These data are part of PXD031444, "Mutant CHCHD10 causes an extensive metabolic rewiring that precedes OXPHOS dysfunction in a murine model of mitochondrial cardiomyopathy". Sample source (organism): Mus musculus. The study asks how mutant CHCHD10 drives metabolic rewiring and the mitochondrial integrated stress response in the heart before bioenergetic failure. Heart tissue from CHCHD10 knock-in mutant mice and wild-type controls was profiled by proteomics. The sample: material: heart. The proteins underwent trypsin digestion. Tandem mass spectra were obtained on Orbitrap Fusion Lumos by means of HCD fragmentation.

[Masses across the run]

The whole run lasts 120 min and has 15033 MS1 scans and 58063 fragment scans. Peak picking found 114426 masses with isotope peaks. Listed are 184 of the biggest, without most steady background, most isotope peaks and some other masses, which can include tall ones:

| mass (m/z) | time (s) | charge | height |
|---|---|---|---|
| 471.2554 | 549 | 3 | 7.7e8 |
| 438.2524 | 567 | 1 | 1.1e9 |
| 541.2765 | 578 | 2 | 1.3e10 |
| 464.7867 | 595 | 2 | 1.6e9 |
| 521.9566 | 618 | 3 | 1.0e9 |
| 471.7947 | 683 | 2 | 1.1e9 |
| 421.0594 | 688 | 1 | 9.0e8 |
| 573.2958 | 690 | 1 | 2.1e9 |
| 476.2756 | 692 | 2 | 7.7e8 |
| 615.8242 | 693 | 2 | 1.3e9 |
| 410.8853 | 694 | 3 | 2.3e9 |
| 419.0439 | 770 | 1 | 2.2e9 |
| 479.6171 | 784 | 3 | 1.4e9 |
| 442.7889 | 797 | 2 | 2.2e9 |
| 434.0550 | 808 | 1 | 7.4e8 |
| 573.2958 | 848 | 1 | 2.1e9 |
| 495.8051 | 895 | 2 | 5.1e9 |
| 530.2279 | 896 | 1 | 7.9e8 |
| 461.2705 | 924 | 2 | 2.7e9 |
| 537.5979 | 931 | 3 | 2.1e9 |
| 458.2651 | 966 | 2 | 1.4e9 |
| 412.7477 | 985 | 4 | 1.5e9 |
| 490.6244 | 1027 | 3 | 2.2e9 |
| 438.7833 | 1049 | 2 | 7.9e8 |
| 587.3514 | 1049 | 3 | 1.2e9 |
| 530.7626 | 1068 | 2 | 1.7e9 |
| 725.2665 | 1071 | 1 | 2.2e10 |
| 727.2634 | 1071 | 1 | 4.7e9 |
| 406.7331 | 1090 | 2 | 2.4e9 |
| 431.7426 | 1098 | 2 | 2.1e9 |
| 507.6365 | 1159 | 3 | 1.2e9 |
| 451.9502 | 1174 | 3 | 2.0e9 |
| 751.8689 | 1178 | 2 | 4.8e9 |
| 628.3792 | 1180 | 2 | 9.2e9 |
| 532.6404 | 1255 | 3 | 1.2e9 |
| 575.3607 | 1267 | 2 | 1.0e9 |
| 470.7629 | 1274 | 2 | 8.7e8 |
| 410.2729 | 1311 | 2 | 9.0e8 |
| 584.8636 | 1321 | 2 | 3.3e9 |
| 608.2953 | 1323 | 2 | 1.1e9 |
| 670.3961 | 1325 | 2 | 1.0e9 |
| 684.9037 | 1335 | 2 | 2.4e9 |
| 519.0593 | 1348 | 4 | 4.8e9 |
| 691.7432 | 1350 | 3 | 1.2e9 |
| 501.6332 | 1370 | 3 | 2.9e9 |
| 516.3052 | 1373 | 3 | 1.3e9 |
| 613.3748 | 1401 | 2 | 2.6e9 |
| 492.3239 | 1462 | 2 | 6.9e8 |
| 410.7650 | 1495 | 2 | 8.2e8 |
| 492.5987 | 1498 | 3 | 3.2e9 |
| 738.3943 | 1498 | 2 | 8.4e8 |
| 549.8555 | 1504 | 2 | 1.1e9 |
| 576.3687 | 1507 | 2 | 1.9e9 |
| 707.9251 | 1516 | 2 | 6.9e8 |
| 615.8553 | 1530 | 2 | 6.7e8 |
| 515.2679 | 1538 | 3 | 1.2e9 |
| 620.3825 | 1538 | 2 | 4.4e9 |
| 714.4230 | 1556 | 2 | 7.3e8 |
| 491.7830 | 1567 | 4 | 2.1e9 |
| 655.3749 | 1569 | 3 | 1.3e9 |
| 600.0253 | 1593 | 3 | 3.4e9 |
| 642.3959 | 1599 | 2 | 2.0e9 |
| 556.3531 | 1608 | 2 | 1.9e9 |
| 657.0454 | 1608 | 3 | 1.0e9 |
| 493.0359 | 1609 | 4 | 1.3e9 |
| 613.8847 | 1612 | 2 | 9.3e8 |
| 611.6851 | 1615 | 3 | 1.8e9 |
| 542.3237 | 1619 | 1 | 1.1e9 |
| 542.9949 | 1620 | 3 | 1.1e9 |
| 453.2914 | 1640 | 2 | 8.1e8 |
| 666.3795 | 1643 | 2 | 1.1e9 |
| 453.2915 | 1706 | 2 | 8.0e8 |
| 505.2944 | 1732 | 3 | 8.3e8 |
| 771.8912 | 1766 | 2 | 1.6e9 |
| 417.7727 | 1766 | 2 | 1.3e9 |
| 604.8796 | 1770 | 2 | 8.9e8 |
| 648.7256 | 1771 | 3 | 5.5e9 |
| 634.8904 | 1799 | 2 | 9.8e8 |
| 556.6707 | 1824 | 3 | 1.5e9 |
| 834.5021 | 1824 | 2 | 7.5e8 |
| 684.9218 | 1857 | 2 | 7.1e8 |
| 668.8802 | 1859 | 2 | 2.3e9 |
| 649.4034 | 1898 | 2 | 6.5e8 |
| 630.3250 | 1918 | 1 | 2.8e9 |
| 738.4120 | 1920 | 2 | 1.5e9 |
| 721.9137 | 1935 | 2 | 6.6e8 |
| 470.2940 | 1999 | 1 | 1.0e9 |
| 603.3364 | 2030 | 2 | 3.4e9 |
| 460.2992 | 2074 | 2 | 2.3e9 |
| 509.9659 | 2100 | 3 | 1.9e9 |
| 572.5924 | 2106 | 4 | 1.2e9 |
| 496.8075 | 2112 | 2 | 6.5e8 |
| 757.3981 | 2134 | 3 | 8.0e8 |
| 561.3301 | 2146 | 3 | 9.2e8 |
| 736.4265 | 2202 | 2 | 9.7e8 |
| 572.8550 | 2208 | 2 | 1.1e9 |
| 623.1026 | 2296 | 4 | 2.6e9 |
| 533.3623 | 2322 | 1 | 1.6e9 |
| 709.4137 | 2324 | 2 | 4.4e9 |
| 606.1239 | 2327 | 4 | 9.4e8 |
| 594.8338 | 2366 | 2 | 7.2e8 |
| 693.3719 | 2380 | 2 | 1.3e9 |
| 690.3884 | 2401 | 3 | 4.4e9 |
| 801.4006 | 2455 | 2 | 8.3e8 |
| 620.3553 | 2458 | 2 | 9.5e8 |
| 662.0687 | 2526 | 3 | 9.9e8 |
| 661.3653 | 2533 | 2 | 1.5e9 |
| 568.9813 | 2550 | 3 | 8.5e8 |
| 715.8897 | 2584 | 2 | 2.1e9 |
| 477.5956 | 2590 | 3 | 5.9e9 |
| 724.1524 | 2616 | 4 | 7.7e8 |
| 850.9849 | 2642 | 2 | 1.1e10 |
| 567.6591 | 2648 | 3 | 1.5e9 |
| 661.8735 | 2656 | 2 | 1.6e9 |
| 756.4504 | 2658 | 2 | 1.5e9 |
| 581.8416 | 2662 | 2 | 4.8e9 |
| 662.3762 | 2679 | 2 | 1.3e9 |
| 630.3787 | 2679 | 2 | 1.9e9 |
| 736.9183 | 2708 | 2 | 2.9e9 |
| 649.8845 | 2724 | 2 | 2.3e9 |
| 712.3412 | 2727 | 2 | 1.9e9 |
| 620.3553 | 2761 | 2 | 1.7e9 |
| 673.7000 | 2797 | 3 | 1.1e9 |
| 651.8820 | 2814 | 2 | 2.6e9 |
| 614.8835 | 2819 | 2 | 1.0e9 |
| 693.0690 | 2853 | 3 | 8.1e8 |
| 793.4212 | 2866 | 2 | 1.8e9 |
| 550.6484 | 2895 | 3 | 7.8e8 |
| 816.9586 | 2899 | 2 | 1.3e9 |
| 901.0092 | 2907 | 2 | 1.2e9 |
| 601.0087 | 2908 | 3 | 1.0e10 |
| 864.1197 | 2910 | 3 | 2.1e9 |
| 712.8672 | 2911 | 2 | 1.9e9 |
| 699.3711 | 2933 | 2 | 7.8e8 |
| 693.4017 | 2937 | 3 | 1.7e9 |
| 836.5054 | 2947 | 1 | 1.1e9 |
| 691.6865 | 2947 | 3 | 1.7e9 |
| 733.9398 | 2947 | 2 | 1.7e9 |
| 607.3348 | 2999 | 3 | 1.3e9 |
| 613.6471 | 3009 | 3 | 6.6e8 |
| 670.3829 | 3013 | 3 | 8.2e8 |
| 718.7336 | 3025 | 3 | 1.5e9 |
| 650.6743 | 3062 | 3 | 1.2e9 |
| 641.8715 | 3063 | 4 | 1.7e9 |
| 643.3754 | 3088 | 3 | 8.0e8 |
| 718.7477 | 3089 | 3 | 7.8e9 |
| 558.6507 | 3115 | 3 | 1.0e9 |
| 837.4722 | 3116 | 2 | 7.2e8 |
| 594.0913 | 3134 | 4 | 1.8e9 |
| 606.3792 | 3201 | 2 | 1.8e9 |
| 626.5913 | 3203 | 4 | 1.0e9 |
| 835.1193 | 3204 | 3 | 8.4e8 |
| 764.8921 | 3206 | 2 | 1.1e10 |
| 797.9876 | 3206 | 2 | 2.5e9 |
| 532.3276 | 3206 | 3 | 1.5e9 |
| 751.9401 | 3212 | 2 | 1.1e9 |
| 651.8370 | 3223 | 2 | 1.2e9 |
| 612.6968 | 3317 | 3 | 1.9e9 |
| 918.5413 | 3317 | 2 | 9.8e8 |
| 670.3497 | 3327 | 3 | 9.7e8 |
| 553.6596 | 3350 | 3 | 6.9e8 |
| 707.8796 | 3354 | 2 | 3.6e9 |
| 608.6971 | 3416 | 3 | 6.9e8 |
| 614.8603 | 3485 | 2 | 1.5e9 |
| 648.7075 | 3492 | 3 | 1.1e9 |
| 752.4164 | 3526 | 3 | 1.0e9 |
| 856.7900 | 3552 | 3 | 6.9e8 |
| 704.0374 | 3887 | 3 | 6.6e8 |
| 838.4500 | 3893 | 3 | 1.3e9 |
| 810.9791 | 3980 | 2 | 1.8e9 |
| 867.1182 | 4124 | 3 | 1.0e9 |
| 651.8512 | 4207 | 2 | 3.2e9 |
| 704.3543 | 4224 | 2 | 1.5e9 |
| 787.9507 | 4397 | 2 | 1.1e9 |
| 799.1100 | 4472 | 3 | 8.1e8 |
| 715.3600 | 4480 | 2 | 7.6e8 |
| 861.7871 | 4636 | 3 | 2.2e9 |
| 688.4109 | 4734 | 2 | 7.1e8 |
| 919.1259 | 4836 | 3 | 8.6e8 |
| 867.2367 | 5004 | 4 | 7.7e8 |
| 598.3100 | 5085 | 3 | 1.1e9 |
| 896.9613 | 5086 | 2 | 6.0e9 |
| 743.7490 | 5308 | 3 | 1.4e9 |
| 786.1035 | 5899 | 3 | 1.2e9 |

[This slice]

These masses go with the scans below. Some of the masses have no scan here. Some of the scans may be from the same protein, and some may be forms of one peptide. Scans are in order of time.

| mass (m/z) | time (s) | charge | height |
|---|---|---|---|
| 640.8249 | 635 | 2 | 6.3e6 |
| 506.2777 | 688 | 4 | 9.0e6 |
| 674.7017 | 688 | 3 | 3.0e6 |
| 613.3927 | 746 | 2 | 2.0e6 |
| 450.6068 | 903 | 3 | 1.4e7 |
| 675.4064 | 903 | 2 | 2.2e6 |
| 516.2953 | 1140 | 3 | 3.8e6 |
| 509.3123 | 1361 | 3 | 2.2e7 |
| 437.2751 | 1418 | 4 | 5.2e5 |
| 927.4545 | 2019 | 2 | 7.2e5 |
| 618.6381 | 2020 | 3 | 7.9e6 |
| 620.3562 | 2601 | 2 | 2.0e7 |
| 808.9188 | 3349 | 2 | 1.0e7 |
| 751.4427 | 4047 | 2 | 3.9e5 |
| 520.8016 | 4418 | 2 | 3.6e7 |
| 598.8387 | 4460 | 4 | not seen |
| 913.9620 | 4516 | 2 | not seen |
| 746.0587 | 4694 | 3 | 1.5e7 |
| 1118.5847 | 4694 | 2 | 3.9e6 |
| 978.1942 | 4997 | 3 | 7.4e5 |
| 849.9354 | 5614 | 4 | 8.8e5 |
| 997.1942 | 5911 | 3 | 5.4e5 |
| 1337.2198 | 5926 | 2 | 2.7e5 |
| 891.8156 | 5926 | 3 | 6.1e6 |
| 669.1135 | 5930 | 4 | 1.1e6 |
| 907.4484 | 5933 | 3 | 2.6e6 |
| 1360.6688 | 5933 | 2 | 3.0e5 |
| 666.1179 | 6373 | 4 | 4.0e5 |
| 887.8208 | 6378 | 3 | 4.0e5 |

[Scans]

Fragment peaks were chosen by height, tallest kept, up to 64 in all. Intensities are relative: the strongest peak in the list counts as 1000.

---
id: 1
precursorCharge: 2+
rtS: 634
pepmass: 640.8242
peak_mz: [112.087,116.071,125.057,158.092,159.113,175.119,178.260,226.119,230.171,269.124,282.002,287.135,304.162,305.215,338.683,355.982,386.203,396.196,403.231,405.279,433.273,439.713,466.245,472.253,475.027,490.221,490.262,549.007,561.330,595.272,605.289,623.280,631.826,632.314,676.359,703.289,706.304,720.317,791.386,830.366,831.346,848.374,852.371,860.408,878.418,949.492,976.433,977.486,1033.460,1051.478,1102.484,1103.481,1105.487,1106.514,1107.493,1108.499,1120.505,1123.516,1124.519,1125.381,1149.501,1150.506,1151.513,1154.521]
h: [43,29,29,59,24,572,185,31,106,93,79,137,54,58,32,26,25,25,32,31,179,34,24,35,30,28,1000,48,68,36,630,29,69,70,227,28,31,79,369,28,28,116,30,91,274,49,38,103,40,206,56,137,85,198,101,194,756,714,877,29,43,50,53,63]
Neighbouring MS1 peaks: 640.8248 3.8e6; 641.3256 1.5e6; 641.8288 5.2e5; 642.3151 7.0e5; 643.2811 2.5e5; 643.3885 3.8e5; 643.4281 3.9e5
Peptide call: [TMTpro]-QQDDSVER (99%)
From: Tyrosine--tRNA ligase, mitochondrial (Yars2, Q8BYL4)
Ion assignments: {"112.087": "imm R-NH3", "158.092": "y1-NH3", "175.119": "y1", "287.135": "y2-NH3", "304.162": "y2", "305.215": "tag ion", "386.203": "y3-NH3", "403.231": "y3", "405.279": "a1", "433.273": "b1", "472.253": "y4-H2O", "490.262": "y4", "561.330": "b2", "605.289": "y5", "632.314": "parent-NH3^2", "676.359": "b3", "703.289": "y6-NH3", "720.317": "y6", "791.386": "b4", "830.366": "y7-H2O", "831.346": "y7-NH3", "848.374": "y7", "860.408": "b5-H2O", "878.418": "b5", "949.492": "a6", "977.486": "b6"}

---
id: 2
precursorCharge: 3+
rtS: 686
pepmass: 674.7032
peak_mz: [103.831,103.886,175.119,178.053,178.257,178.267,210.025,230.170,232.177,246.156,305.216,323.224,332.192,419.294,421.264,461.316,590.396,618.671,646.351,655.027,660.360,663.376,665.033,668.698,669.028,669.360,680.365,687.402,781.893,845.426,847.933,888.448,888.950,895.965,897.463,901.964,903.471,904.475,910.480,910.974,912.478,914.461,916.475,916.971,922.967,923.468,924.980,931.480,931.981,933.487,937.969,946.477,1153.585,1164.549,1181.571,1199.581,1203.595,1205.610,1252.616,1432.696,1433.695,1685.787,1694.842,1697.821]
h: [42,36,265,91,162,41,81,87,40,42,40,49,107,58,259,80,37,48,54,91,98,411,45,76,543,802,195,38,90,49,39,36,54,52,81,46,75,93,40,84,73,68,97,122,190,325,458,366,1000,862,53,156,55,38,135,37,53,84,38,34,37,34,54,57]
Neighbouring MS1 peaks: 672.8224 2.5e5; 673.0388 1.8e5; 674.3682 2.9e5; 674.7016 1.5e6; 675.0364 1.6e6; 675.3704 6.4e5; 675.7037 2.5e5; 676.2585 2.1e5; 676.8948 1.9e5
Peptide call: [TMTpro]-RSDTGSSGEAYK[TMTpro]R (90%)
From: Presenilin-associated rhomboid-like protein, mitochondrial (Parl, Q5XJY4)
Ion assignments: {"175.119": "y1", "305.216": "tag ion", "332.192": "b3^2", "421.264": "y4^2", "461.316": "b1", "590.396": "y2-NH3", "646.351": "b3-NH3", "663.376": "b3", "668.698": "parent-H2O^3", "669.028": "parent-NH3^3", "669.360": "parent-NH3^3 iso1", "680.365": "y10^2", "1153.585": "a9", "1164.549": "b9-NH3", "1181.571": "b9", "1252.616": "b10"}

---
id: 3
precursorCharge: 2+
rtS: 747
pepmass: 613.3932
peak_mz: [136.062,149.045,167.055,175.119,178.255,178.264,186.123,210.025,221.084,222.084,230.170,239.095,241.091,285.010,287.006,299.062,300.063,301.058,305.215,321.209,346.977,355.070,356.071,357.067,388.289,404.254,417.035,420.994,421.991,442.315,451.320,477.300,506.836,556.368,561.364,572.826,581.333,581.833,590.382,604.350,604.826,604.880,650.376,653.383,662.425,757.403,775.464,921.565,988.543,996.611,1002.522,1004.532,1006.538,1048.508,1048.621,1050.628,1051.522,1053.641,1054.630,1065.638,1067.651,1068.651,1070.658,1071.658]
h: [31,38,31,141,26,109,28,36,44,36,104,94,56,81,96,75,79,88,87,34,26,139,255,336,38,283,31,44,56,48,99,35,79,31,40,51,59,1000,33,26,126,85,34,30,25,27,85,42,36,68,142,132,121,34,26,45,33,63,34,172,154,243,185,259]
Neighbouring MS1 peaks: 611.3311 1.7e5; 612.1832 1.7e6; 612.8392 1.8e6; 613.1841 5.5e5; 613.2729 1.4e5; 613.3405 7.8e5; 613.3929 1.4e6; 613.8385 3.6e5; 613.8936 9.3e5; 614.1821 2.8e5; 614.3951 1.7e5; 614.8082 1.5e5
Peptide call: not identified

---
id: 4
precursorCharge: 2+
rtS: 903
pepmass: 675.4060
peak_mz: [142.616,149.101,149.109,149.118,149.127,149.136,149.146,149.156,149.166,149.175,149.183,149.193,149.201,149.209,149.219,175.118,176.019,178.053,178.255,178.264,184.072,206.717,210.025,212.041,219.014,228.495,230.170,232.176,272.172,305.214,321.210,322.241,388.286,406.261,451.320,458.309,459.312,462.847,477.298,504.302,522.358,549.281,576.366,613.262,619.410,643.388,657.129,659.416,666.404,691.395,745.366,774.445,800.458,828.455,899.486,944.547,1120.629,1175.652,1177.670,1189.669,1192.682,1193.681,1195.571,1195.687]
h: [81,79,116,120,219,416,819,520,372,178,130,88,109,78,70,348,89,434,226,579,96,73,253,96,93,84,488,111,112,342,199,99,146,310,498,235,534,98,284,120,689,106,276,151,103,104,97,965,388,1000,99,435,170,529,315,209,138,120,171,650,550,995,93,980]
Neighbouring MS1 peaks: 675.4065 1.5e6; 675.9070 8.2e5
Peptide call: [TMTpro]-TAVDHAK[TMTpro] (99%)
From: Large ribosomal subunit protein uL22m (Mrpl22, Q8BU88)
Ion assignments: {"305.214": "tag ion", "406.261": "b1", "451.320": "y1", "477.298": "b2", "522.358": "y2", "576.366": "b3", "659.416": "y3", "666.404": "parent-H2O^2", "691.395": "b4", "774.445": "y4", "800.458": "a5", "828.455": "b5", "899.486": "b6", "944.547": "y6"}

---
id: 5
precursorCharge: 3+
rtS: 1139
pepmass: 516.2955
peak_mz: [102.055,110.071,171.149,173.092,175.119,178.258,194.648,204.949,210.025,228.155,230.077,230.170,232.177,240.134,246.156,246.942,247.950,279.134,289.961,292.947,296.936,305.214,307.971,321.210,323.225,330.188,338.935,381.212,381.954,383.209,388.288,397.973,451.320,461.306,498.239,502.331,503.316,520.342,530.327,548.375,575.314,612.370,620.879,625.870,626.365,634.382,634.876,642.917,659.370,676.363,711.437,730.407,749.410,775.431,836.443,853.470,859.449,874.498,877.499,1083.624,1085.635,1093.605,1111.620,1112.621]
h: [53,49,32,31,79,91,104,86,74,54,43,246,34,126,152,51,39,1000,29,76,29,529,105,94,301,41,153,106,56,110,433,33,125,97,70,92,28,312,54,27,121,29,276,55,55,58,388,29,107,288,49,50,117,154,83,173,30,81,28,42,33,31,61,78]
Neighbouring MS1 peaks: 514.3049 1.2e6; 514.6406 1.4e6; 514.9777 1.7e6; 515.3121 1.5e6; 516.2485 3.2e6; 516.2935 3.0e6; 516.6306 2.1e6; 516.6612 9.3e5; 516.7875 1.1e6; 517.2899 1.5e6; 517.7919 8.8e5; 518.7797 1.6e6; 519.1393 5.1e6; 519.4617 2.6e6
Peptide call: SK[TMTpro]NDSK[TMTpro]PY (98%)
From: CUGBP Elav-like family member 1 (Celf1, P28659) (or a close relative)
Ion assignments: {"279.134": "y2", "305.214": "tag ion", "502.331": "b2-H2O", "503.316": "b2-NH3", "520.342": "b2", "625.870": "b6-H2O^2", "626.365": "b6-NH3^2", "634.382": "b3", "634.876": "b6^2", "711.437": "y3", "749.410": "b4", "836.443": "b5"}

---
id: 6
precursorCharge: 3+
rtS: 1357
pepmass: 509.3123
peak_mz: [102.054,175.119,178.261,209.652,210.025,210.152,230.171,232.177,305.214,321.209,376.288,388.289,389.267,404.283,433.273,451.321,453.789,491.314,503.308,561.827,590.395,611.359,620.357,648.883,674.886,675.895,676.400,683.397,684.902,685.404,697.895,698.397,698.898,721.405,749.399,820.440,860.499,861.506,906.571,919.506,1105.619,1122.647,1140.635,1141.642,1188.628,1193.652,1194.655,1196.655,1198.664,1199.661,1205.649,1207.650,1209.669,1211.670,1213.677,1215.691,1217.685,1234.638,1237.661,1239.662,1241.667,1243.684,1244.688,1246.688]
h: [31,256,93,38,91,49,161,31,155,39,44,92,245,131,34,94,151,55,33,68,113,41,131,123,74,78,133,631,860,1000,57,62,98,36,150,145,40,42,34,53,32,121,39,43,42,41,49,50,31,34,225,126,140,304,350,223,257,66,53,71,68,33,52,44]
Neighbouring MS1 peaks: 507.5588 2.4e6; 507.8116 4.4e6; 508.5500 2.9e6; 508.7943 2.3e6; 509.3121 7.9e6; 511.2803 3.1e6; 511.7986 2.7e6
Peptide call: [TMTpro]-VSEEAVK[TMTpro]R (99%)
From: Protein phosphatase 1B (Ppm1b, P36993)
Ion assignments: {"102.054": "imm E", "175.119": "y1", "305.214": "tag ion", "376.288": "a1", "389.267": "y4^2", "404.283": "b1", "453.789": "y5^2", "491.314": "b2", "503.308": "parent-H2O^3", "561.827": "y7^2", "590.395": "y2-NH3", "620.357": "b3", "721.405": "a4", "749.399": "b4", "820.440": "b5", "906.571": "y5", "919.506": "b6", "1105.619": "y7-NH3", "1122.647": "y7"}

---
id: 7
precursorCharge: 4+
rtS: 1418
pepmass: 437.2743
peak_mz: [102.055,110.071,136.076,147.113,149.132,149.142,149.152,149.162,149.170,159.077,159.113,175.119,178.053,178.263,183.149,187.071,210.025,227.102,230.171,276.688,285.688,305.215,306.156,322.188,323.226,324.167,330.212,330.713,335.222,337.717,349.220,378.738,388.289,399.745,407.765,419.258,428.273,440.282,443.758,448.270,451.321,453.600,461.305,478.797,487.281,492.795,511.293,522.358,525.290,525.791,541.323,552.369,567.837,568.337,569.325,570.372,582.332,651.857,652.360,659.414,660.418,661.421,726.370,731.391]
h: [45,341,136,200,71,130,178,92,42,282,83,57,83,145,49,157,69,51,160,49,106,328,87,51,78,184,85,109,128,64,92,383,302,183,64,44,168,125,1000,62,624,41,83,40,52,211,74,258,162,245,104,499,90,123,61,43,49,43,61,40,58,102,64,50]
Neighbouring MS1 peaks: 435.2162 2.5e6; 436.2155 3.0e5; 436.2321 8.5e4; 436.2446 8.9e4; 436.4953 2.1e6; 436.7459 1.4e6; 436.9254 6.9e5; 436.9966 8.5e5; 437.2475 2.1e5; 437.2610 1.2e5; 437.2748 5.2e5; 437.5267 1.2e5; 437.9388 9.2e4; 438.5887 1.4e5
Peptide call: SVHK[TMTpro]VEPITK[TMTpro] (99%)
From: Proteasome subunit alpha type-2 (Psma2, P49722)
Ion assignments: {"102.055": "imm E", "110.071": "imm H", "159.113": "a2", "276.688": "y2^2", "305.215": "tag ion", "306.156": "b3-H2O", "324.167": "b3", "378.738": "b4^2", "428.273": "b5^2", "451.321": "y1", "492.795": "b6^2", "541.323": "b7^2", "552.369": "y2", "661.421": "internal K[TMTpro]VE"}

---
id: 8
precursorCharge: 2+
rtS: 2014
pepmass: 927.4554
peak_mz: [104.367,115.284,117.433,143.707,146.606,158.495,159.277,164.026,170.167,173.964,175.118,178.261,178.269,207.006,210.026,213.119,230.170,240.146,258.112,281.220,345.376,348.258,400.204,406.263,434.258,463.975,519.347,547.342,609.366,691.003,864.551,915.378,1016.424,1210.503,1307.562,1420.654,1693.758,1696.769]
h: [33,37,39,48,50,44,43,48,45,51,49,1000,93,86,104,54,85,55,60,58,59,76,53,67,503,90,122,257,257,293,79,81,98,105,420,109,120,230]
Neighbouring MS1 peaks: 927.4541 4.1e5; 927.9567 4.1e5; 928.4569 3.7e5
Peptide call: [TMTpro]-ELPGHTGYLSC[Carbamidomethyl]C[Carbamidomethyl]R (99%)
From: Guanine nucleotide-binding protein G(I)/G(S)/G(T) subunit beta-2 (Gnb2, P62880) (or a close relative)
Ion assignments: {"175.118": "y1", "406.263": "a1", "434.258": "b1", "519.347": "a2", "547.342": "b2", "915.378": "y7", "1016.424": "y8", "1210.503": "y10", "1307.562": "y11", "1420.654": "y12"}

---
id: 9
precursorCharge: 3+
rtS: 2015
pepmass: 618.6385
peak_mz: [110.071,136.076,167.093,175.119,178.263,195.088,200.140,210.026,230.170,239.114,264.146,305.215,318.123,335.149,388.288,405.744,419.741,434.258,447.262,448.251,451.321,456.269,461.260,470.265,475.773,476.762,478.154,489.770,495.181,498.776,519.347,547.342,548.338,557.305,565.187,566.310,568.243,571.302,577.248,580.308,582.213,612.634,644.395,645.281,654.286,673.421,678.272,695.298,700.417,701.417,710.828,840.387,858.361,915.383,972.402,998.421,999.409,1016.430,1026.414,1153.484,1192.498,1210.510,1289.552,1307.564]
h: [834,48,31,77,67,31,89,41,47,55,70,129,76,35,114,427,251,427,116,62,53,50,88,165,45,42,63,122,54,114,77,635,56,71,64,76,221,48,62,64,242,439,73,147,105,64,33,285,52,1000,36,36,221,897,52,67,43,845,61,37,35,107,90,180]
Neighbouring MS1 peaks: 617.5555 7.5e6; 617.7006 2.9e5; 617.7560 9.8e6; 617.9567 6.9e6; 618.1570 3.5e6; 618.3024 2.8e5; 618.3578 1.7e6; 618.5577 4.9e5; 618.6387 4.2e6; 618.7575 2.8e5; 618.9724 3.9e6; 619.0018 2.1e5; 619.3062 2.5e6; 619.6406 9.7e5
The same neutral mass as scan 8, at another charge and at about the same time. Recurring here: scan 8's b1, b2, y1, y7, y8, y10 and y11.
Peptide call: [TMTpro]-ELPGHTGYLSC[Carbamidomethyl]C[Carbamidomethyl]R (99%)
From: Guanine nucleotide-binding protein G(I)/G(S)/G(T) subunit beta-2 (Gnb2, P62880) (or a close relative)
Ion assignments: {"110.071": "imm H", "136.076": "imm Y", "167.093": "internal GH-CO", "175.119": "y1", "195.088": "internal GH", "239.114": "internal HT", "305.215": "tag ion", "318.123": "y2-NH3", "335.149": "y2", "419.741": "b5^2", "434.258": "b1", "461.260": "b6-H2O^2", "470.265": "b6^2", "478.154": "y3-NH3", "489.770": "b7-H2O^2", "495.181": "y3", "498.776": "b7^2", "519.347": "a2", "547.342": "b2", "565.187": "y4-NH3", "568.243": "y9-H2O^2", "571.302": "b8-H2O^2", "577.248": "y9^2", "580.308": "b8^2", "582.213": "y4", "612.634": "parent-H2O^3", "644.395": "b3", "645.281": "y11-H2O^2", "654.286": "y11^2", "673.421": "a4", "678.272": "y5-NH3", "695.298": "y5", "701.417": "b4", "710.828": "y12^2", "858.361": "y6", "915.383": "y7", "998.421": "y8-H2O", "999.409": "y8-NH3", "1016.430": "y8", "1153.484": "y9", "1192.498": "y10-H2O", "1210.510": "y10", "1289.552": "y11-H2O", "1307.564": "y11"}

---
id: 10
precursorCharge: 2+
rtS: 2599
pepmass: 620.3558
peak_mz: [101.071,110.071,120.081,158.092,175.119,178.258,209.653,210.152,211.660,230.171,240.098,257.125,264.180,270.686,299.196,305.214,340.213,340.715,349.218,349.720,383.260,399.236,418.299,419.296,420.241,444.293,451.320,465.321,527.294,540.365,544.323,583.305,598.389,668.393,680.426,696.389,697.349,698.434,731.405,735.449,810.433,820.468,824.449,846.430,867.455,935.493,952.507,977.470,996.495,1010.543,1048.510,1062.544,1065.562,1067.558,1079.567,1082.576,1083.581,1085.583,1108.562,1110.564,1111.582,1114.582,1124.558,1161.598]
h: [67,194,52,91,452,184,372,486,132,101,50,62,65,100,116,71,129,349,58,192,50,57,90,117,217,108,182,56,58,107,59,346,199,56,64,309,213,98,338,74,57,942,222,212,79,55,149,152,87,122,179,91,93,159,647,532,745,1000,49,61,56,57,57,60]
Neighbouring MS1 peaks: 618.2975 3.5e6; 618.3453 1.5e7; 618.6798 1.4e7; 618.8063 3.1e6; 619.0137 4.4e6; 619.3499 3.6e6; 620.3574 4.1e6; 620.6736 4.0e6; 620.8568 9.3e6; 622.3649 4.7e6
Peptide call: [TMTpro]-DYIQQLR (99%)
From: Large ribosomal subunit protein uL22m (Mrpl22, Q8BU88)
Ion assignments: {"101.071": "imm Q", "158.092": "y1-NH3", "175.119": "y1", "305.214": "tag ion", "399.236": "y3-NH3", "420.241": "b1", "527.294": "y4-NH3", "544.323": "y4", "583.305": "b2", "668.393": "a3", "696.389": "b3", "820.468": "y6", "824.449": "b4", "952.507": "b5"}

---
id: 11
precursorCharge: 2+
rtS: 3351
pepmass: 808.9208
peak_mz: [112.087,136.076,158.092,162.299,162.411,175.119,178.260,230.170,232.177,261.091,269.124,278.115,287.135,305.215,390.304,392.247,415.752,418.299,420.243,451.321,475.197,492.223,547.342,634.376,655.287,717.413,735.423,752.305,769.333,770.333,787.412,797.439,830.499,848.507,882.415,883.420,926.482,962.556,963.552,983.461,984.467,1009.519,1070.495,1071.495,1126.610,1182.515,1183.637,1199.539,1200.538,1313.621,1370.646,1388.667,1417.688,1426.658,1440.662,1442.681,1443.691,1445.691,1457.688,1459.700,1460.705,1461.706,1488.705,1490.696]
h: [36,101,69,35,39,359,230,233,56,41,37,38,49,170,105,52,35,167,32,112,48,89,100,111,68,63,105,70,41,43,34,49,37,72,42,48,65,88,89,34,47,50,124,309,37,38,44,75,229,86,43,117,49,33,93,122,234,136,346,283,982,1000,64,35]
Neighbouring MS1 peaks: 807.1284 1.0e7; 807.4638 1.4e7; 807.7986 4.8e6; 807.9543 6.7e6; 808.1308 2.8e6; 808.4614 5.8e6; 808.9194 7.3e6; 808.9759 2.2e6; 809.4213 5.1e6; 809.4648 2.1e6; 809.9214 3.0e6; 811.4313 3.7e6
Peptide call: [TMTpro]-LESTLNYGMER (99%)
From: Coatomer subunit beta' (Copb2, O55029)
Ion assignments: {"112.087": "imm R-NH3", "136.076": "imm Y", "158.092": "y1-NH3", "175.119": "y1", "287.135": "y2-NH3", "305.215": "tag ion", "390.304": "a1", "418.299": "b1", "475.197": "y4-NH3", "492.223": "y4", "547.342": "b2", "634.376": "b3", "655.287": "y5", "717.413": "b4-H2O", "735.423": "b4", "752.305": "y6-NH3", "769.333": "y6", "830.499": "b5-H2O", "848.507": "b5", "882.415": "y7", "883.420": "y7 iso1", "962.556": "b6", "963.552": "b6 iso1", "983.461": "y8", "1070.495": "y9", "1182.515": "y10-NH3", "1199.539": "y10"}

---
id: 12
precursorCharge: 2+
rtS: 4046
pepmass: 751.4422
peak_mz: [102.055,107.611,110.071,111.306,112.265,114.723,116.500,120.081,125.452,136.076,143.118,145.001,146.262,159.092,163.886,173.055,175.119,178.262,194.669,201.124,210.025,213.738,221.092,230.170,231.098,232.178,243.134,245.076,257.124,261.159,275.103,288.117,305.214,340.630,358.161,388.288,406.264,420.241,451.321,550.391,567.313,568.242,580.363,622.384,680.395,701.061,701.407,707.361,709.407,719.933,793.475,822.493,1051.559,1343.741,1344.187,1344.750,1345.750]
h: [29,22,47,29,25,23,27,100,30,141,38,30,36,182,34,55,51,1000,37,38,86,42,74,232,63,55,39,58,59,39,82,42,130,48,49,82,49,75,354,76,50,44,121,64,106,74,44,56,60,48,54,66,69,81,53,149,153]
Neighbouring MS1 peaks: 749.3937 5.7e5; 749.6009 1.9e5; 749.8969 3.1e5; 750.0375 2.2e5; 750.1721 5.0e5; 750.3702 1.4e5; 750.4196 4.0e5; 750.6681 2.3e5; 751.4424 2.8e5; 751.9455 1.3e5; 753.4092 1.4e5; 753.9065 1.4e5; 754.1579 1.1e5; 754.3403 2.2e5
Peptide call: [TMTpro]-DFLLEEK[TMTpro] (98%)
From: Inhibitor of Bruton tyrosine kinase (Ibtk, Q6ZPR6)
Ion assignments: {"102.055": "imm E", "120.081": "imm F", "305.214": "tag ion", "420.241": "b1", "451.321": "y1", "567.313": "b2", "580.363": "y2", "680.395": "b3", "709.407": "y3", "793.475": "b4", "822.493": "y4", "1051.559": "b6"}

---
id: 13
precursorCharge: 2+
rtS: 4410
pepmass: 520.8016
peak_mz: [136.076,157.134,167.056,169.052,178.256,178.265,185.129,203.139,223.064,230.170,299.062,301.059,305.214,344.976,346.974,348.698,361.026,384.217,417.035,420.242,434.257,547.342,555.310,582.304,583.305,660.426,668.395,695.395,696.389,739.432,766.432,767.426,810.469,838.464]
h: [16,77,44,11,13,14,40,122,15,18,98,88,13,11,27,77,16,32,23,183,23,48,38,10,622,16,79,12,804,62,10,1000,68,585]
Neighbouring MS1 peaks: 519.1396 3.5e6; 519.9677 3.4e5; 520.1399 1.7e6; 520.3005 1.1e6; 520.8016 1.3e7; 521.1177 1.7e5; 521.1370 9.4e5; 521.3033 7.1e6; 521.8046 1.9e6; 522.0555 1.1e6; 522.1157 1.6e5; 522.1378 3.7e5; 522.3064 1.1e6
Peptide call: [TMTpro]-DYLAAIA (50%) or [TMTpro]-DYLAALA (50%)
The sequence fits with Ile and with Leu.
From: Proteasome subunit alpha type-2 (Psma2, P49722) (or a close relative)
Ion assignments, assuming the first: {"136.076": "imm Y", "185.129": "y2-H2O", "203.139": "y2", "305.214": "tag ion", "420.242": "b1", "555.310": "a2", "583.305": "b2", "668.395": "a3", "696.389": "b3", "739.432": "a4", "767.426": "b4", "810.469": "a5", "838.464": "b5"}

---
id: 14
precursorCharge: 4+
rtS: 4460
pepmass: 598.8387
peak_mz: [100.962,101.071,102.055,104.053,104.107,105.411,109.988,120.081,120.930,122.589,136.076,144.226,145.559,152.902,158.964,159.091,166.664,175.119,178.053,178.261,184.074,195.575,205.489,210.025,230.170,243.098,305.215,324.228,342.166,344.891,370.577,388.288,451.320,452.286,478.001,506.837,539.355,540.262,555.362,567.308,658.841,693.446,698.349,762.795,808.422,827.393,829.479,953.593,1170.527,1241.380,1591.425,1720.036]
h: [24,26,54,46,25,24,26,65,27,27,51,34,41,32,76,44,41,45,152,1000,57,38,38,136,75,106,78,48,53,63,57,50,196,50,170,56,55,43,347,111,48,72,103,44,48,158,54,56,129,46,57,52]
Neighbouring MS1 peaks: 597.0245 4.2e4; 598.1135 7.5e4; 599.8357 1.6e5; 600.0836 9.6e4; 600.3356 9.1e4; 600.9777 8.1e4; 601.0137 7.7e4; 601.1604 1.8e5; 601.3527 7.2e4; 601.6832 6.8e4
Peptide call: [TMTpro]-FDMELDDLPK[TMTpro]EK[TMTpro] (99%)
From: Mitogen-activated protein kinase 1 (Mapk1, P63085)
Ion assignments: {"102.055": "imm E", "104.053": "imm M", "120.081": "imm F", "305.215": "tag ion", "370.577": "y4^3", "451.320": "y1", "452.286": "b1", "506.837": "y3^2", "555.362": "y4^2", "567.308": "b2", "698.349": "b3", "827.393": "b4", "1170.527": "b7"}

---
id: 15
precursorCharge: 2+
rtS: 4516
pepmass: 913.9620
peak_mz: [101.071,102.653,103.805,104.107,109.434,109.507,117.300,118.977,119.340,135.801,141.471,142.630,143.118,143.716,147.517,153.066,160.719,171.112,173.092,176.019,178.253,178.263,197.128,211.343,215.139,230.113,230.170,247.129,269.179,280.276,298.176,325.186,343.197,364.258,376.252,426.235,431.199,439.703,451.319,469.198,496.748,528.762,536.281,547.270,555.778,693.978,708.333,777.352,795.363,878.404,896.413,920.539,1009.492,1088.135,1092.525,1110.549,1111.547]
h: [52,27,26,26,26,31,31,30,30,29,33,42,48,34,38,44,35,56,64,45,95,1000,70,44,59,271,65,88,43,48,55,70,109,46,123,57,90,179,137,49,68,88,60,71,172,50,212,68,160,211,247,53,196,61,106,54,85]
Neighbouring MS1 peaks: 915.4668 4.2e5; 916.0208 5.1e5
Peptide call: [TMTpro]-AC[Carbamidomethyl]GDSTLTQITAGLD (99%)
From: Guanine nucleotide-binding protein G(I)/G(S)/G(T) subunit beta-2 (Gnb2, P62880)
Ion assignments: {"101.071": "imm Q", "230.113": "internal TAG", "247.129": "y2", "325.186": "internal LTQ-H2O", "343.197": "internal LTQ", "376.252": "b1", "536.281": "b2", "708.333": "b4", "777.352": "b5-H2O", "795.363": "b5", "878.404": "b6-H2O", "896.413": "b6", "1009.492": "b7", "1092.525": "b8-H2O", "1110.549": "b8"}

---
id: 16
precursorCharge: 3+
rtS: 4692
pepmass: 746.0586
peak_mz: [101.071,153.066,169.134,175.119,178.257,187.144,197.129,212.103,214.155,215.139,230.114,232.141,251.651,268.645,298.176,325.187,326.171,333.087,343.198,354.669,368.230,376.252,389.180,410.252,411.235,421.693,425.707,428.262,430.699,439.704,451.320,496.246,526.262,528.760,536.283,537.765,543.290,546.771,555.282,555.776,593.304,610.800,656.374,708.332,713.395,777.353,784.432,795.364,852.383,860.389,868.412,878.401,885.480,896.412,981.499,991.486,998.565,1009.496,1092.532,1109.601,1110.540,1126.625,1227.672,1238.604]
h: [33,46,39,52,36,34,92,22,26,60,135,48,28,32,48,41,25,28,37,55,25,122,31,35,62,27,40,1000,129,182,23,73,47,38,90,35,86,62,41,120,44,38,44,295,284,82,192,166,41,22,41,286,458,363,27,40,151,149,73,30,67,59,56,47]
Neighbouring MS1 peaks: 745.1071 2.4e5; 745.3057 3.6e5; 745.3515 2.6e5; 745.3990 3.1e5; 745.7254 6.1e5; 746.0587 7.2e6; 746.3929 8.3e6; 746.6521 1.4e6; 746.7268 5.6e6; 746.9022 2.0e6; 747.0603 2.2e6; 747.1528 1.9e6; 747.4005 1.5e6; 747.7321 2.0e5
Against scan 15, this peptide measures about 409.24 Da heavier. The peaks in common include that scan's b1, b2, b4, b5, b6, b7 and b8. Moved by the same mass: scan 15's y2 to 656.374 (y6 here).
Peptide call: [TMTpro]-AC[Carbamidomethyl]GDSTLTQITAGLDPVGR (99%)
From: Guanine nucleotide-binding protein G(I)/G(S)/G(T) subunit beta-2 (Gnb2, P62880)
Ion assignments: {"101.071": "imm Q", "169.134": "internal PV-CO", "175.119": "y1", "187.144": "internal TL-CO", "197.129": "internal PV", "212.103": "internal TQ-H2O", "215.139": "internal TL", "230.114": "internal TQ", "232.141": "y2", "325.187": "internal LTQ-H2O", "326.171": "internal LDP", "333.087": "internal C[Carbamidomethyl]GD", "343.198": "internal LTQ", "376.252": "b1", "410.252": "y4-H2O", "411.235": "y4-NH3", "428.262": "y4", "526.262": "y5-NH3", "536.283": "b2", "543.290": "y5", "593.304": "b3", "656.374": "y6", "708.332": "b4", "713.395": "y7", "777.353": "b5-H2O", "784.432": "y8", "795.364": "b5", "868.412": "a6", "878.401": "b6-H2O", "885.480": "y9", "896.412": "b6", "981.499": "a7", "991.486": "b7-H2O", "998.565": "y10", "1009.496": "b7", "1092.532": "b8-H2O", "1109.601": "y11-NH3", "1110.540": "b8", "1126.625": "y11", "1227.672": "y12", "1238.604": "b9"}

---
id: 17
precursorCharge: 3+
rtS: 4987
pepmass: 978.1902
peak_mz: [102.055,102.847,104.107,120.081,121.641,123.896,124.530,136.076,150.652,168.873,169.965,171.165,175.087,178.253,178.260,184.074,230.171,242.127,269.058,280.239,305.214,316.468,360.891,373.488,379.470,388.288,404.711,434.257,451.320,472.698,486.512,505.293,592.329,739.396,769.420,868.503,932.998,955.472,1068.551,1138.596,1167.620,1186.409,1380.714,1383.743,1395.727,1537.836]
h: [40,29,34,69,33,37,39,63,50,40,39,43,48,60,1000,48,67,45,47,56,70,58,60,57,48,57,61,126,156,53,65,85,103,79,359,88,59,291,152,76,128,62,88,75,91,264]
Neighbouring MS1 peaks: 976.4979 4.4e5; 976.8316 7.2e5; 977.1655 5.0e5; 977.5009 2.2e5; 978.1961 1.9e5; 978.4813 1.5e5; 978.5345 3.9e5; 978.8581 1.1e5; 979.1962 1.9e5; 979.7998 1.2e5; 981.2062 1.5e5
Peptide call: [TMTpro]-EASFSELVLDPGTSVIDTC[Carbamidomethyl]RK[TMTpro] (99%)
From: Tyrosine--tRNA ligase, mitochondrial (Yars2, Q8BYL4)
Ion assignments: {"102.055": "imm E", "120.081": "imm F", "305.214": "tag ion", "434.257": "b1", "451.320": "y1", "505.293": "b2", "592.329": "b3", "739.396": "b4", "769.420": "y11^2", "868.503": "y4", "932.998": "y14^2", "955.472": "b6", "1068.551": "b7", "1167.620": "b8", "1383.743": "y9", "1395.727": "b10", "1537.836": "y11"}

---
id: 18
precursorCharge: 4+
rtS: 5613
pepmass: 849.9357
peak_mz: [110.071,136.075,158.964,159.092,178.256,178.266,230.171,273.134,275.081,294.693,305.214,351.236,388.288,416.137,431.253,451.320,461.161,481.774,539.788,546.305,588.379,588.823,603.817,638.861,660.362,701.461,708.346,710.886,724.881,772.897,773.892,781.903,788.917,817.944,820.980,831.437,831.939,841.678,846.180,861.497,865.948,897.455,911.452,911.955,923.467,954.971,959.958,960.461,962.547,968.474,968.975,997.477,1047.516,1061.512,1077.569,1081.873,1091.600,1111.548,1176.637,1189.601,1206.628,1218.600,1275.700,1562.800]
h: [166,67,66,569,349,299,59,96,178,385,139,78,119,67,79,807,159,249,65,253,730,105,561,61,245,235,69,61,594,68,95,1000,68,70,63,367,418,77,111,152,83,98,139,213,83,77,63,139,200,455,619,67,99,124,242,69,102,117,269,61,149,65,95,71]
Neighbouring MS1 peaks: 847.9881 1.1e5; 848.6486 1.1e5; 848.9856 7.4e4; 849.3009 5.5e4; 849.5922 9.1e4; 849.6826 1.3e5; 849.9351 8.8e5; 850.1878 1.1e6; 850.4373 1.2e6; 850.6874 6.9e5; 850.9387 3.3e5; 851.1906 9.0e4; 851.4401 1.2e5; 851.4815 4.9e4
Peptide call: [TMTpro]-SRLEVSDDLENVC[Carbamidomethyl]NWVVDTC[Carbamidomethyl]LHK[TMTpro] (99%)
From: Protein phosphatase 1B (Ppm1b, P36993)
Ion assignments: {"110.071": "imm H", "159.092": "imm W", "275.081": "internal C[Carbamidomethyl]N", "294.693": "y2^2", "305.214": "tag ion", "351.236": "y3^2", "431.253": "y4^2", "451.320": "y1", "461.161": "internal C[Carbamidomethyl]NW", "481.774": "y5^2", "546.305": "b7^2", "588.379": "y2", "588.823": "y7^2", "603.817": "b8^2", "660.362": "b9^2", "701.461": "y3", "724.881": "b10^2", "772.897": "b11-H2O^2", "781.903": "b11^2", "831.437": "b12^2", "831.939": "b12^2 iso1", "861.497": "y4", "911.452": "b13^2", "911.955": "b13^2 iso1", "959.958": "b14-NH3^2", "960.461": "b14-NH3^2 iso1", "962.547": "y5", "968.474": "b14^2", "968.975": "b14^2 iso1", "1061.512": "b15^2", "1077.569": "y6", "1091.600": "b7", "1176.637": "y7", "1189.601": "b8-NH3", "1206.628": "b8", "1275.700": "y8", "1562.800": "b11"}

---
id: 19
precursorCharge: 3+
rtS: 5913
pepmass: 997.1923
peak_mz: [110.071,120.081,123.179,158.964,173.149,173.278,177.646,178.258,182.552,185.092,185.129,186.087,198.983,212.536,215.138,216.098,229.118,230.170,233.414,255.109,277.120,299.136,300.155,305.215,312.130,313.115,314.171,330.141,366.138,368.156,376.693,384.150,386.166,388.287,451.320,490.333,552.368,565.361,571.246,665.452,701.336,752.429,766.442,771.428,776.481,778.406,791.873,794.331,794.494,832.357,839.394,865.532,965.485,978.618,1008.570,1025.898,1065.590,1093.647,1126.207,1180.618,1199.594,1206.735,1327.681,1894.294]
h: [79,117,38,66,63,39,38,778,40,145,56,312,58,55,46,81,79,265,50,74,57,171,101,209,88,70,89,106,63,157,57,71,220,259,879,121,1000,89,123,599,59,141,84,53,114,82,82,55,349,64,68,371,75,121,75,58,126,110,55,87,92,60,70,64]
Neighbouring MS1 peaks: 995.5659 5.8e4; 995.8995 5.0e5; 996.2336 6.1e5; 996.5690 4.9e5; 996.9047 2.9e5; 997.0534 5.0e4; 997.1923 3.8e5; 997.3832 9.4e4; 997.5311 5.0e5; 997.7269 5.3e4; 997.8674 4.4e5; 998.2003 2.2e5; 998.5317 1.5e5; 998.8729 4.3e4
Peptide call: [Acetyl]-AANSQGNFDGK[TMTpro]FEALDLAELTK[TMTpro] (90%)
From: FUN14 domain-containing protein 2 (Fundc2, Q9D6K8)
Ion assignments: {"120.081": "imm F", "185.092": "b2", "185.129": "internal AL", "186.087": "internal AN", "215.138": "internal LT", "216.098": "internal SQ", "229.118": "internal LD", "277.120": "internal FE", "299.136": "b3", "300.155": "internal ALD", "305.215": "tag ion", "312.130": "internal NSQ-H2O", "314.171": "internal EAL", "330.141": "internal NSQ", "368.156": "b4-H2O", "386.166": "b4", "451.320": "y1", "490.333": "internal GK[TMTpro]", "552.368": "y2", "571.246": "b6", "665.452": "y3", "752.429": "internal FDGK[TMTpro]", "766.442": "internal GK[TMTpro]FE", "776.481": "y4-H2O", "794.494": "y4", "832.357": "b8", "865.532": "y5", "978.618": "y6", "1093.647": "y7", "1206.735": "y8"}

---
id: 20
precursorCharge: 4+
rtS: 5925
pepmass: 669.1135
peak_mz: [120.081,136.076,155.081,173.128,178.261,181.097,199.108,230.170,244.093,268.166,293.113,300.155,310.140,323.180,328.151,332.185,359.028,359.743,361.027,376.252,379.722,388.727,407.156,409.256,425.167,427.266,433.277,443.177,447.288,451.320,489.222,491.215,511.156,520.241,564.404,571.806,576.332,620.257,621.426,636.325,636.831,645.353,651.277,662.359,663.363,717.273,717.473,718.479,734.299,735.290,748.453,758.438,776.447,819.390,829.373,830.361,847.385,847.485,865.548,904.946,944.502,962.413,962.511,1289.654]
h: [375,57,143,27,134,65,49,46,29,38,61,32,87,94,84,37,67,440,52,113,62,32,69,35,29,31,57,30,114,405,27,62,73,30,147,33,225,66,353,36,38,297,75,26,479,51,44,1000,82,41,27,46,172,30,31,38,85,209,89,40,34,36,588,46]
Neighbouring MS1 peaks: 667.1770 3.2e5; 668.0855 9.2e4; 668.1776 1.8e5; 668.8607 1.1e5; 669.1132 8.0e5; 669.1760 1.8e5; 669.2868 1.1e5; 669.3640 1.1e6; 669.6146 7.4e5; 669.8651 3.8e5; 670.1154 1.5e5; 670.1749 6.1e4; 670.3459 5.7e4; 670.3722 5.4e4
Peptide call: [TMTpro]-AAESLADPTEYENLFPGLK[TMTpro] (99%)
From: Coatomer subunit beta' (Copb2, O55029)
Ion assignments: {"120.081": "imm F", "136.076": "imm Y", "155.081": "internal PG", "181.097": "internal PT-H2O", "199.108": "internal PT", "244.093": "internal EN", "268.166": "internal PGL", "293.113": "internal EY", "300.155": "internal LAD", "310.140": "internal PTE-H2O", "328.151": "internal PTE", "359.743": "y4^2", "376.252": "b1", "407.156": "internal YEN", "433.277": "y5^2", "443.177": "internal DPTE", "447.288": "b2", "451.320": "y1", "491.215": "internal PTEY", "520.241": "internal YENL", "564.404": "y2", "576.332": "b3", "620.257": "internal PTEYE", "621.426": "y3", "645.353": "b4-H2O", "663.363": "b4", "718.479": "y4", "734.299": "internal PTEYEN", "748.453": "a5", "758.438": "b5-H2O", "776.447": "b5", "847.485": "b6", "865.548": "y5", "944.502": "b7-H2O", "962.511": "b7", "1289.654": "b10"}

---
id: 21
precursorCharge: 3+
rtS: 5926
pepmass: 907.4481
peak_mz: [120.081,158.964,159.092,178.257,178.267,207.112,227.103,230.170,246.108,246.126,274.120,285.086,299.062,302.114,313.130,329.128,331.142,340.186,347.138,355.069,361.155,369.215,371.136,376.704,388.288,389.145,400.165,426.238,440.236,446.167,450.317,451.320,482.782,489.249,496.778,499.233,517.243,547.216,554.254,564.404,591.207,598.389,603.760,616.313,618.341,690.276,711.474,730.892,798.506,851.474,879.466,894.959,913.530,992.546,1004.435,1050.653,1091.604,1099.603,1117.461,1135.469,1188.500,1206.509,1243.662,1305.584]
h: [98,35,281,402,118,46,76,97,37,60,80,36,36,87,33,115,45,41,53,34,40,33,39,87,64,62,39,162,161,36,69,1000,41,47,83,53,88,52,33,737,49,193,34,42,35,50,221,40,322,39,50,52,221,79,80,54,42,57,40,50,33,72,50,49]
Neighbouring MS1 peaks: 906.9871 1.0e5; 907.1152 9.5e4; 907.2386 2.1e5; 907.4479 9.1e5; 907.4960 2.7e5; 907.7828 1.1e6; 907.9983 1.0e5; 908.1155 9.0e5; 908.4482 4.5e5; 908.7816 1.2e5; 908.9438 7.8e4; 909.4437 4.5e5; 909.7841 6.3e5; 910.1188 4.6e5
Peptide call: VSC[Carbamidomethyl]LGVTDDGMAVATGSWDSFLK[TMTpro] (99%)
From: Guanine nucleotide-binding protein G(I)/G(S)/G(T) subunit beta-2 (Gnb2, P62880) (or a close relative)
Ion assignments: {"120.081": "imm F", "159.092": "imm W", "246.108": "internal TGS", "246.126": "internal C[Carbamidomethyl]L-CO", "274.120": "internal C[Carbamidomethyl]L", "302.114": "internal WD", "329.128": "b3-H2O", "331.142": "internal C[Carbamidomethyl]LG", "347.138": "b3", "361.155": "internal SC[Carbamidomethyl]L", "371.136": "internal SWD-H2O", "389.145": "internal SWD", "446.167": "internal GSWD", "451.320": "y1", "489.249": "a5", "499.233": "b5-H2O", "517.243": "b5", "564.404": "y2", "616.313": "b6", "711.474": "y3", "798.506": "y4", "913.530": "y5", "1004.435": "b10", "1099.603": "y6", "1117.461": "b11-H2O", "1135.469": "b11", "1188.500": "b12-H2O", "1206.509": "b12", "1243.662": "y8", "1305.584": "b13"}

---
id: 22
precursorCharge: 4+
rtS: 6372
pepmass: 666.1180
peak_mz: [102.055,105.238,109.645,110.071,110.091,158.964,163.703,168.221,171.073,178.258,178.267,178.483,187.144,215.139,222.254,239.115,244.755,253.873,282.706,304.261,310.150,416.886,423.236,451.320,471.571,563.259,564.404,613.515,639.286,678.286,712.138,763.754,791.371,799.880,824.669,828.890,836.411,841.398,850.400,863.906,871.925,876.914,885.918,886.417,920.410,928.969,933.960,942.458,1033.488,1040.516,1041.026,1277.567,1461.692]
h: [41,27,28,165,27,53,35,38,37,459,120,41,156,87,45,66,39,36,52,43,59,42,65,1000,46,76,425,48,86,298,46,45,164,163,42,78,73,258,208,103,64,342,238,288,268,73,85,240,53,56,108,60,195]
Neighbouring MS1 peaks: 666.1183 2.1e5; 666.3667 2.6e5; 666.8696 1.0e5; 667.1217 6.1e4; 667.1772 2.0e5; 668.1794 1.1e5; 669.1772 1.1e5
Peptide call: RYNEDLELEDAIHTAILTLK[TMTpro] (99%)
From: Proteasome subunit alpha type-2 (Psma2, P49722)
Ion assignments: {"102.055": "imm E", "110.071": "imm H", "187.144": "internal LT-CO", "215.139": "internal LT", "239.115": "internal HT", "282.706": "y2^2", "310.150": "internal HTA", "423.236": "internal AIHT", "451.320": "y1", "563.259": "b4", "564.404": "y2", "639.286": "b10^2", "678.286": "b5", "791.371": "b6", "799.880": "b13^2", "841.398": "b14-H2O^2", "850.400": "b14^2", "876.914": "b15-H2O^2", "885.918": "b15^2", "886.417": "b15^2 iso1", "920.410": "b7", "942.458": "b16^2", "1033.488": "b8", "1040.516": "b18-H2O^2", "1041.026": "b18-NH3^2", "1277.567": "b10", "1461.692": "b12"}

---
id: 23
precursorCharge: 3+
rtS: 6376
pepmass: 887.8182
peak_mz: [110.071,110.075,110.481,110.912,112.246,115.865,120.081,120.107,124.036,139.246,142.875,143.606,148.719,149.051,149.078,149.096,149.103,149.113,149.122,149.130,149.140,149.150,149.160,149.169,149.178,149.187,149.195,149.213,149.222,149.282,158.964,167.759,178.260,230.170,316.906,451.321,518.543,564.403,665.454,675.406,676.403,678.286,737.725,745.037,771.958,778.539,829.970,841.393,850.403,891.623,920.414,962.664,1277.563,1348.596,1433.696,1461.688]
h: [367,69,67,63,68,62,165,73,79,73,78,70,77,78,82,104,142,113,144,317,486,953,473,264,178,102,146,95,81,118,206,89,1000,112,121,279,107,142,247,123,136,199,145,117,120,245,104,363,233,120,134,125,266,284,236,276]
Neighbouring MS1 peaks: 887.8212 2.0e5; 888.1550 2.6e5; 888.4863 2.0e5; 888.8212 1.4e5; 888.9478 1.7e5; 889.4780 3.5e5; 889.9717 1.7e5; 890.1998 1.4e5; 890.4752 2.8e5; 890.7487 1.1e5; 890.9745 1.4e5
The same neutral mass as scan 22, in a different charge state and at about the same time. The peaks in common include that scan's b5, b7, b10, b12, b14^2, y1 and y2.
Peptide call: RYNEDLELEDAIHTAILTLK[TMTpro] (99%)
From: Proteasome subunit alpha type-2 (Psma2, P49722)
Ion assignments: {"110.071": "imm H", "451.321": "y1", "564.403": "y2", "665.454": "y3", "678.286": "b5", "778.539": "y4", "841.393": "b14-H2O^2", "850.403": "b14^2", "891.623": "y5", "920.414": "b7", "962.664": "y6", "1277.563": "b10", "1348.596": "b11", "1433.696": "a12", "1461.688": "b12"}

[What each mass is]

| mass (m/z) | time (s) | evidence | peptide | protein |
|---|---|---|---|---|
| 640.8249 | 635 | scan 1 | [TMTpro]-QQDDSVER | Yars2 |
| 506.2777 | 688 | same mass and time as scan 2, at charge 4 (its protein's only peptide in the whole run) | [TMTpro]-RSDTGSSGEAYK[TMTpro]R | Parl (rests on one peptide) |
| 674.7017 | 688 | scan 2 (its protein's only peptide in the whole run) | [TMTpro]-RSDTGSSGEAYK[TMTpro]R | Parl (rests on one peptide) |
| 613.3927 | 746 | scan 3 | unknown | - |
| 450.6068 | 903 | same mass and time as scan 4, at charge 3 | [TMTpro]-TAVDHAK[TMTpro] | Mrpl22 |
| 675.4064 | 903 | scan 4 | [TMTpro]-TAVDHAK[TMTpro] | Mrpl22 |
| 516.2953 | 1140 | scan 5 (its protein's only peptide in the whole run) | SK[TMTpro]NDSK[TMTpro]PY | Celf1 (or a close relative) (rests on one peptide) |
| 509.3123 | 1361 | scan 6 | [TMTpro]-VSEEAVK[TMTpro]R | Ppm1b |
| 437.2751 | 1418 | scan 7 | SVHK[TMTpro]VEPITK[TMTpro] | Psma2 |
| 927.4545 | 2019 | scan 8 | [TMTpro]-ELPGHTGYLSC[Carbamidomethyl]C[Carbamidomethyl]R | Gnb2 (or a close relative) |
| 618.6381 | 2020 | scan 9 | [TMTpro]-ELPGHTGYLSC[Carbamidomethyl]C[Carbamidomethyl]R | Gnb2 (or a close relative) |
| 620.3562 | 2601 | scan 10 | [TMTpro]-DYIQQLR | Mrpl22 |
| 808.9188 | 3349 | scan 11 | [TMTpro]-LESTLNYGMER | Copb2 |
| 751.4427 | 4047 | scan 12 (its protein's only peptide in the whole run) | [TMTpro]-DFLLEEK[TMTpro] | Ibtk (rests on one peptide) |
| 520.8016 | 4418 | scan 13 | [TMTpro]-DYLAAIA (I or L uncertain) | Psma2 (or a close relative) |
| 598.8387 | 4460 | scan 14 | [TMTpro]-FDMELDDLPK[TMTpro]EK[TMTpro] | Mapk1 |
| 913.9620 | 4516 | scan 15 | [TMTpro]-AC[Carbamidomethyl]GDSTLTQITAGLD | Gnb2 |
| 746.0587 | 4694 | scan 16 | [TMTpro]-AC[Carbamidomethyl]GDSTLTQITAGLDPVGR | Gnb2 |
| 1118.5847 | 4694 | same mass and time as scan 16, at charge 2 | [TMTpro]-AC[Carbamidomethyl]GDSTLTQITAGLDPVGR | Gnb2 |
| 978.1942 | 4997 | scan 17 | [TMTpro]-EASFSELVLDPGTSVIDTC[Carbamidomethyl]RK[TMTpro] | Yars2 |
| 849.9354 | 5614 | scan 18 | [TMTpro]-SRLEVSDDLENVC[Carbamidomethyl]NWVVDTC[Carbamidomethyl]LHK[TMTpro] | Ppm1b |
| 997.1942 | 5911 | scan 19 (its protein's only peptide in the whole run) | [Acetyl]-AANSQGNFDGK[TMTpro]FEALDLAELTK[TMTpro] | Fundc2 (rests on one peptide) |
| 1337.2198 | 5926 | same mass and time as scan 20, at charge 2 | [TMTpro]-AAESLADPTEYENLFPGLK[TMTpro] | Copb2 |
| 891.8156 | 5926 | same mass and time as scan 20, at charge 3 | [TMTpro]-AAESLADPTEYENLFPGLK[TMTpro] | Copb2 |
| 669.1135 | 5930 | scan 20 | [TMTpro]-AAESLADPTEYENLFPGLK[TMTpro] | Copb2 |
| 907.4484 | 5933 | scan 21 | VSC[Carbamidomethyl]LGVTDDGMAVATGSWDSFLK[TMTpro] | Gnb2 (or a close relative) |
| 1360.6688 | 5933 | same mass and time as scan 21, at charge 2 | VSC[Carbamidomethyl]LGVTDDGMAVATGSWDSFLK[TMTpro] | Gnb2 (or a close relative) |
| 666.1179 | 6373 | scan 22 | RYNEDLELEDAIHTAILTLK[TMTpro] | Psma2 |
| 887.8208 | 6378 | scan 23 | RYNEDLELEDAIHTAILTLK[TMTpro] | Psma2 |

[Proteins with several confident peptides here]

- Scans 1 and 17: 2 peptides of Tyrosine--tRNA ligase, mitochondrial (Yars2, Q8BYL4). These scans cover residues 304-311 and 390-410 of its 472 residues.
- Scans 4 and 10: 2 peptides of Large ribosomal subunit protein uL22m (Mrpl22, Q8BU88). These scans cover residues 185-198 of its 206 residues.
- Scans 6 and 18: 2 peptides of Protein phosphatase 1B (Ppm1b, P36993). These scans cover residues 260-282 and 301-308 of its 390 residues.
- Scans 7, 13, 22 and 23: 3 peptides of Proteasome subunit alpha type-2 (Psma2, P49722). These scans cover residues 61-70, 177-196 and 228-234 of its 234 residues. 1 of the peptides could also come from a close relative.
- Scans 8, 9, 15, 16 and 21: 4 peptides of Guanine nucleotide-binding protein G(I)/G(S)/G(T) subunit beta-2 (Gnb2, P62880). These scans cover residues 24-42, 138-150 and 315-337 of its 340 residues. 2 of the peptides could also come from a close relative.
- Scans 11 and 20: 2 peptides of Coatomer subunit beta' (Copb2, O55029). These scans cover residues 263-273 and 784-802 of its 905 residues.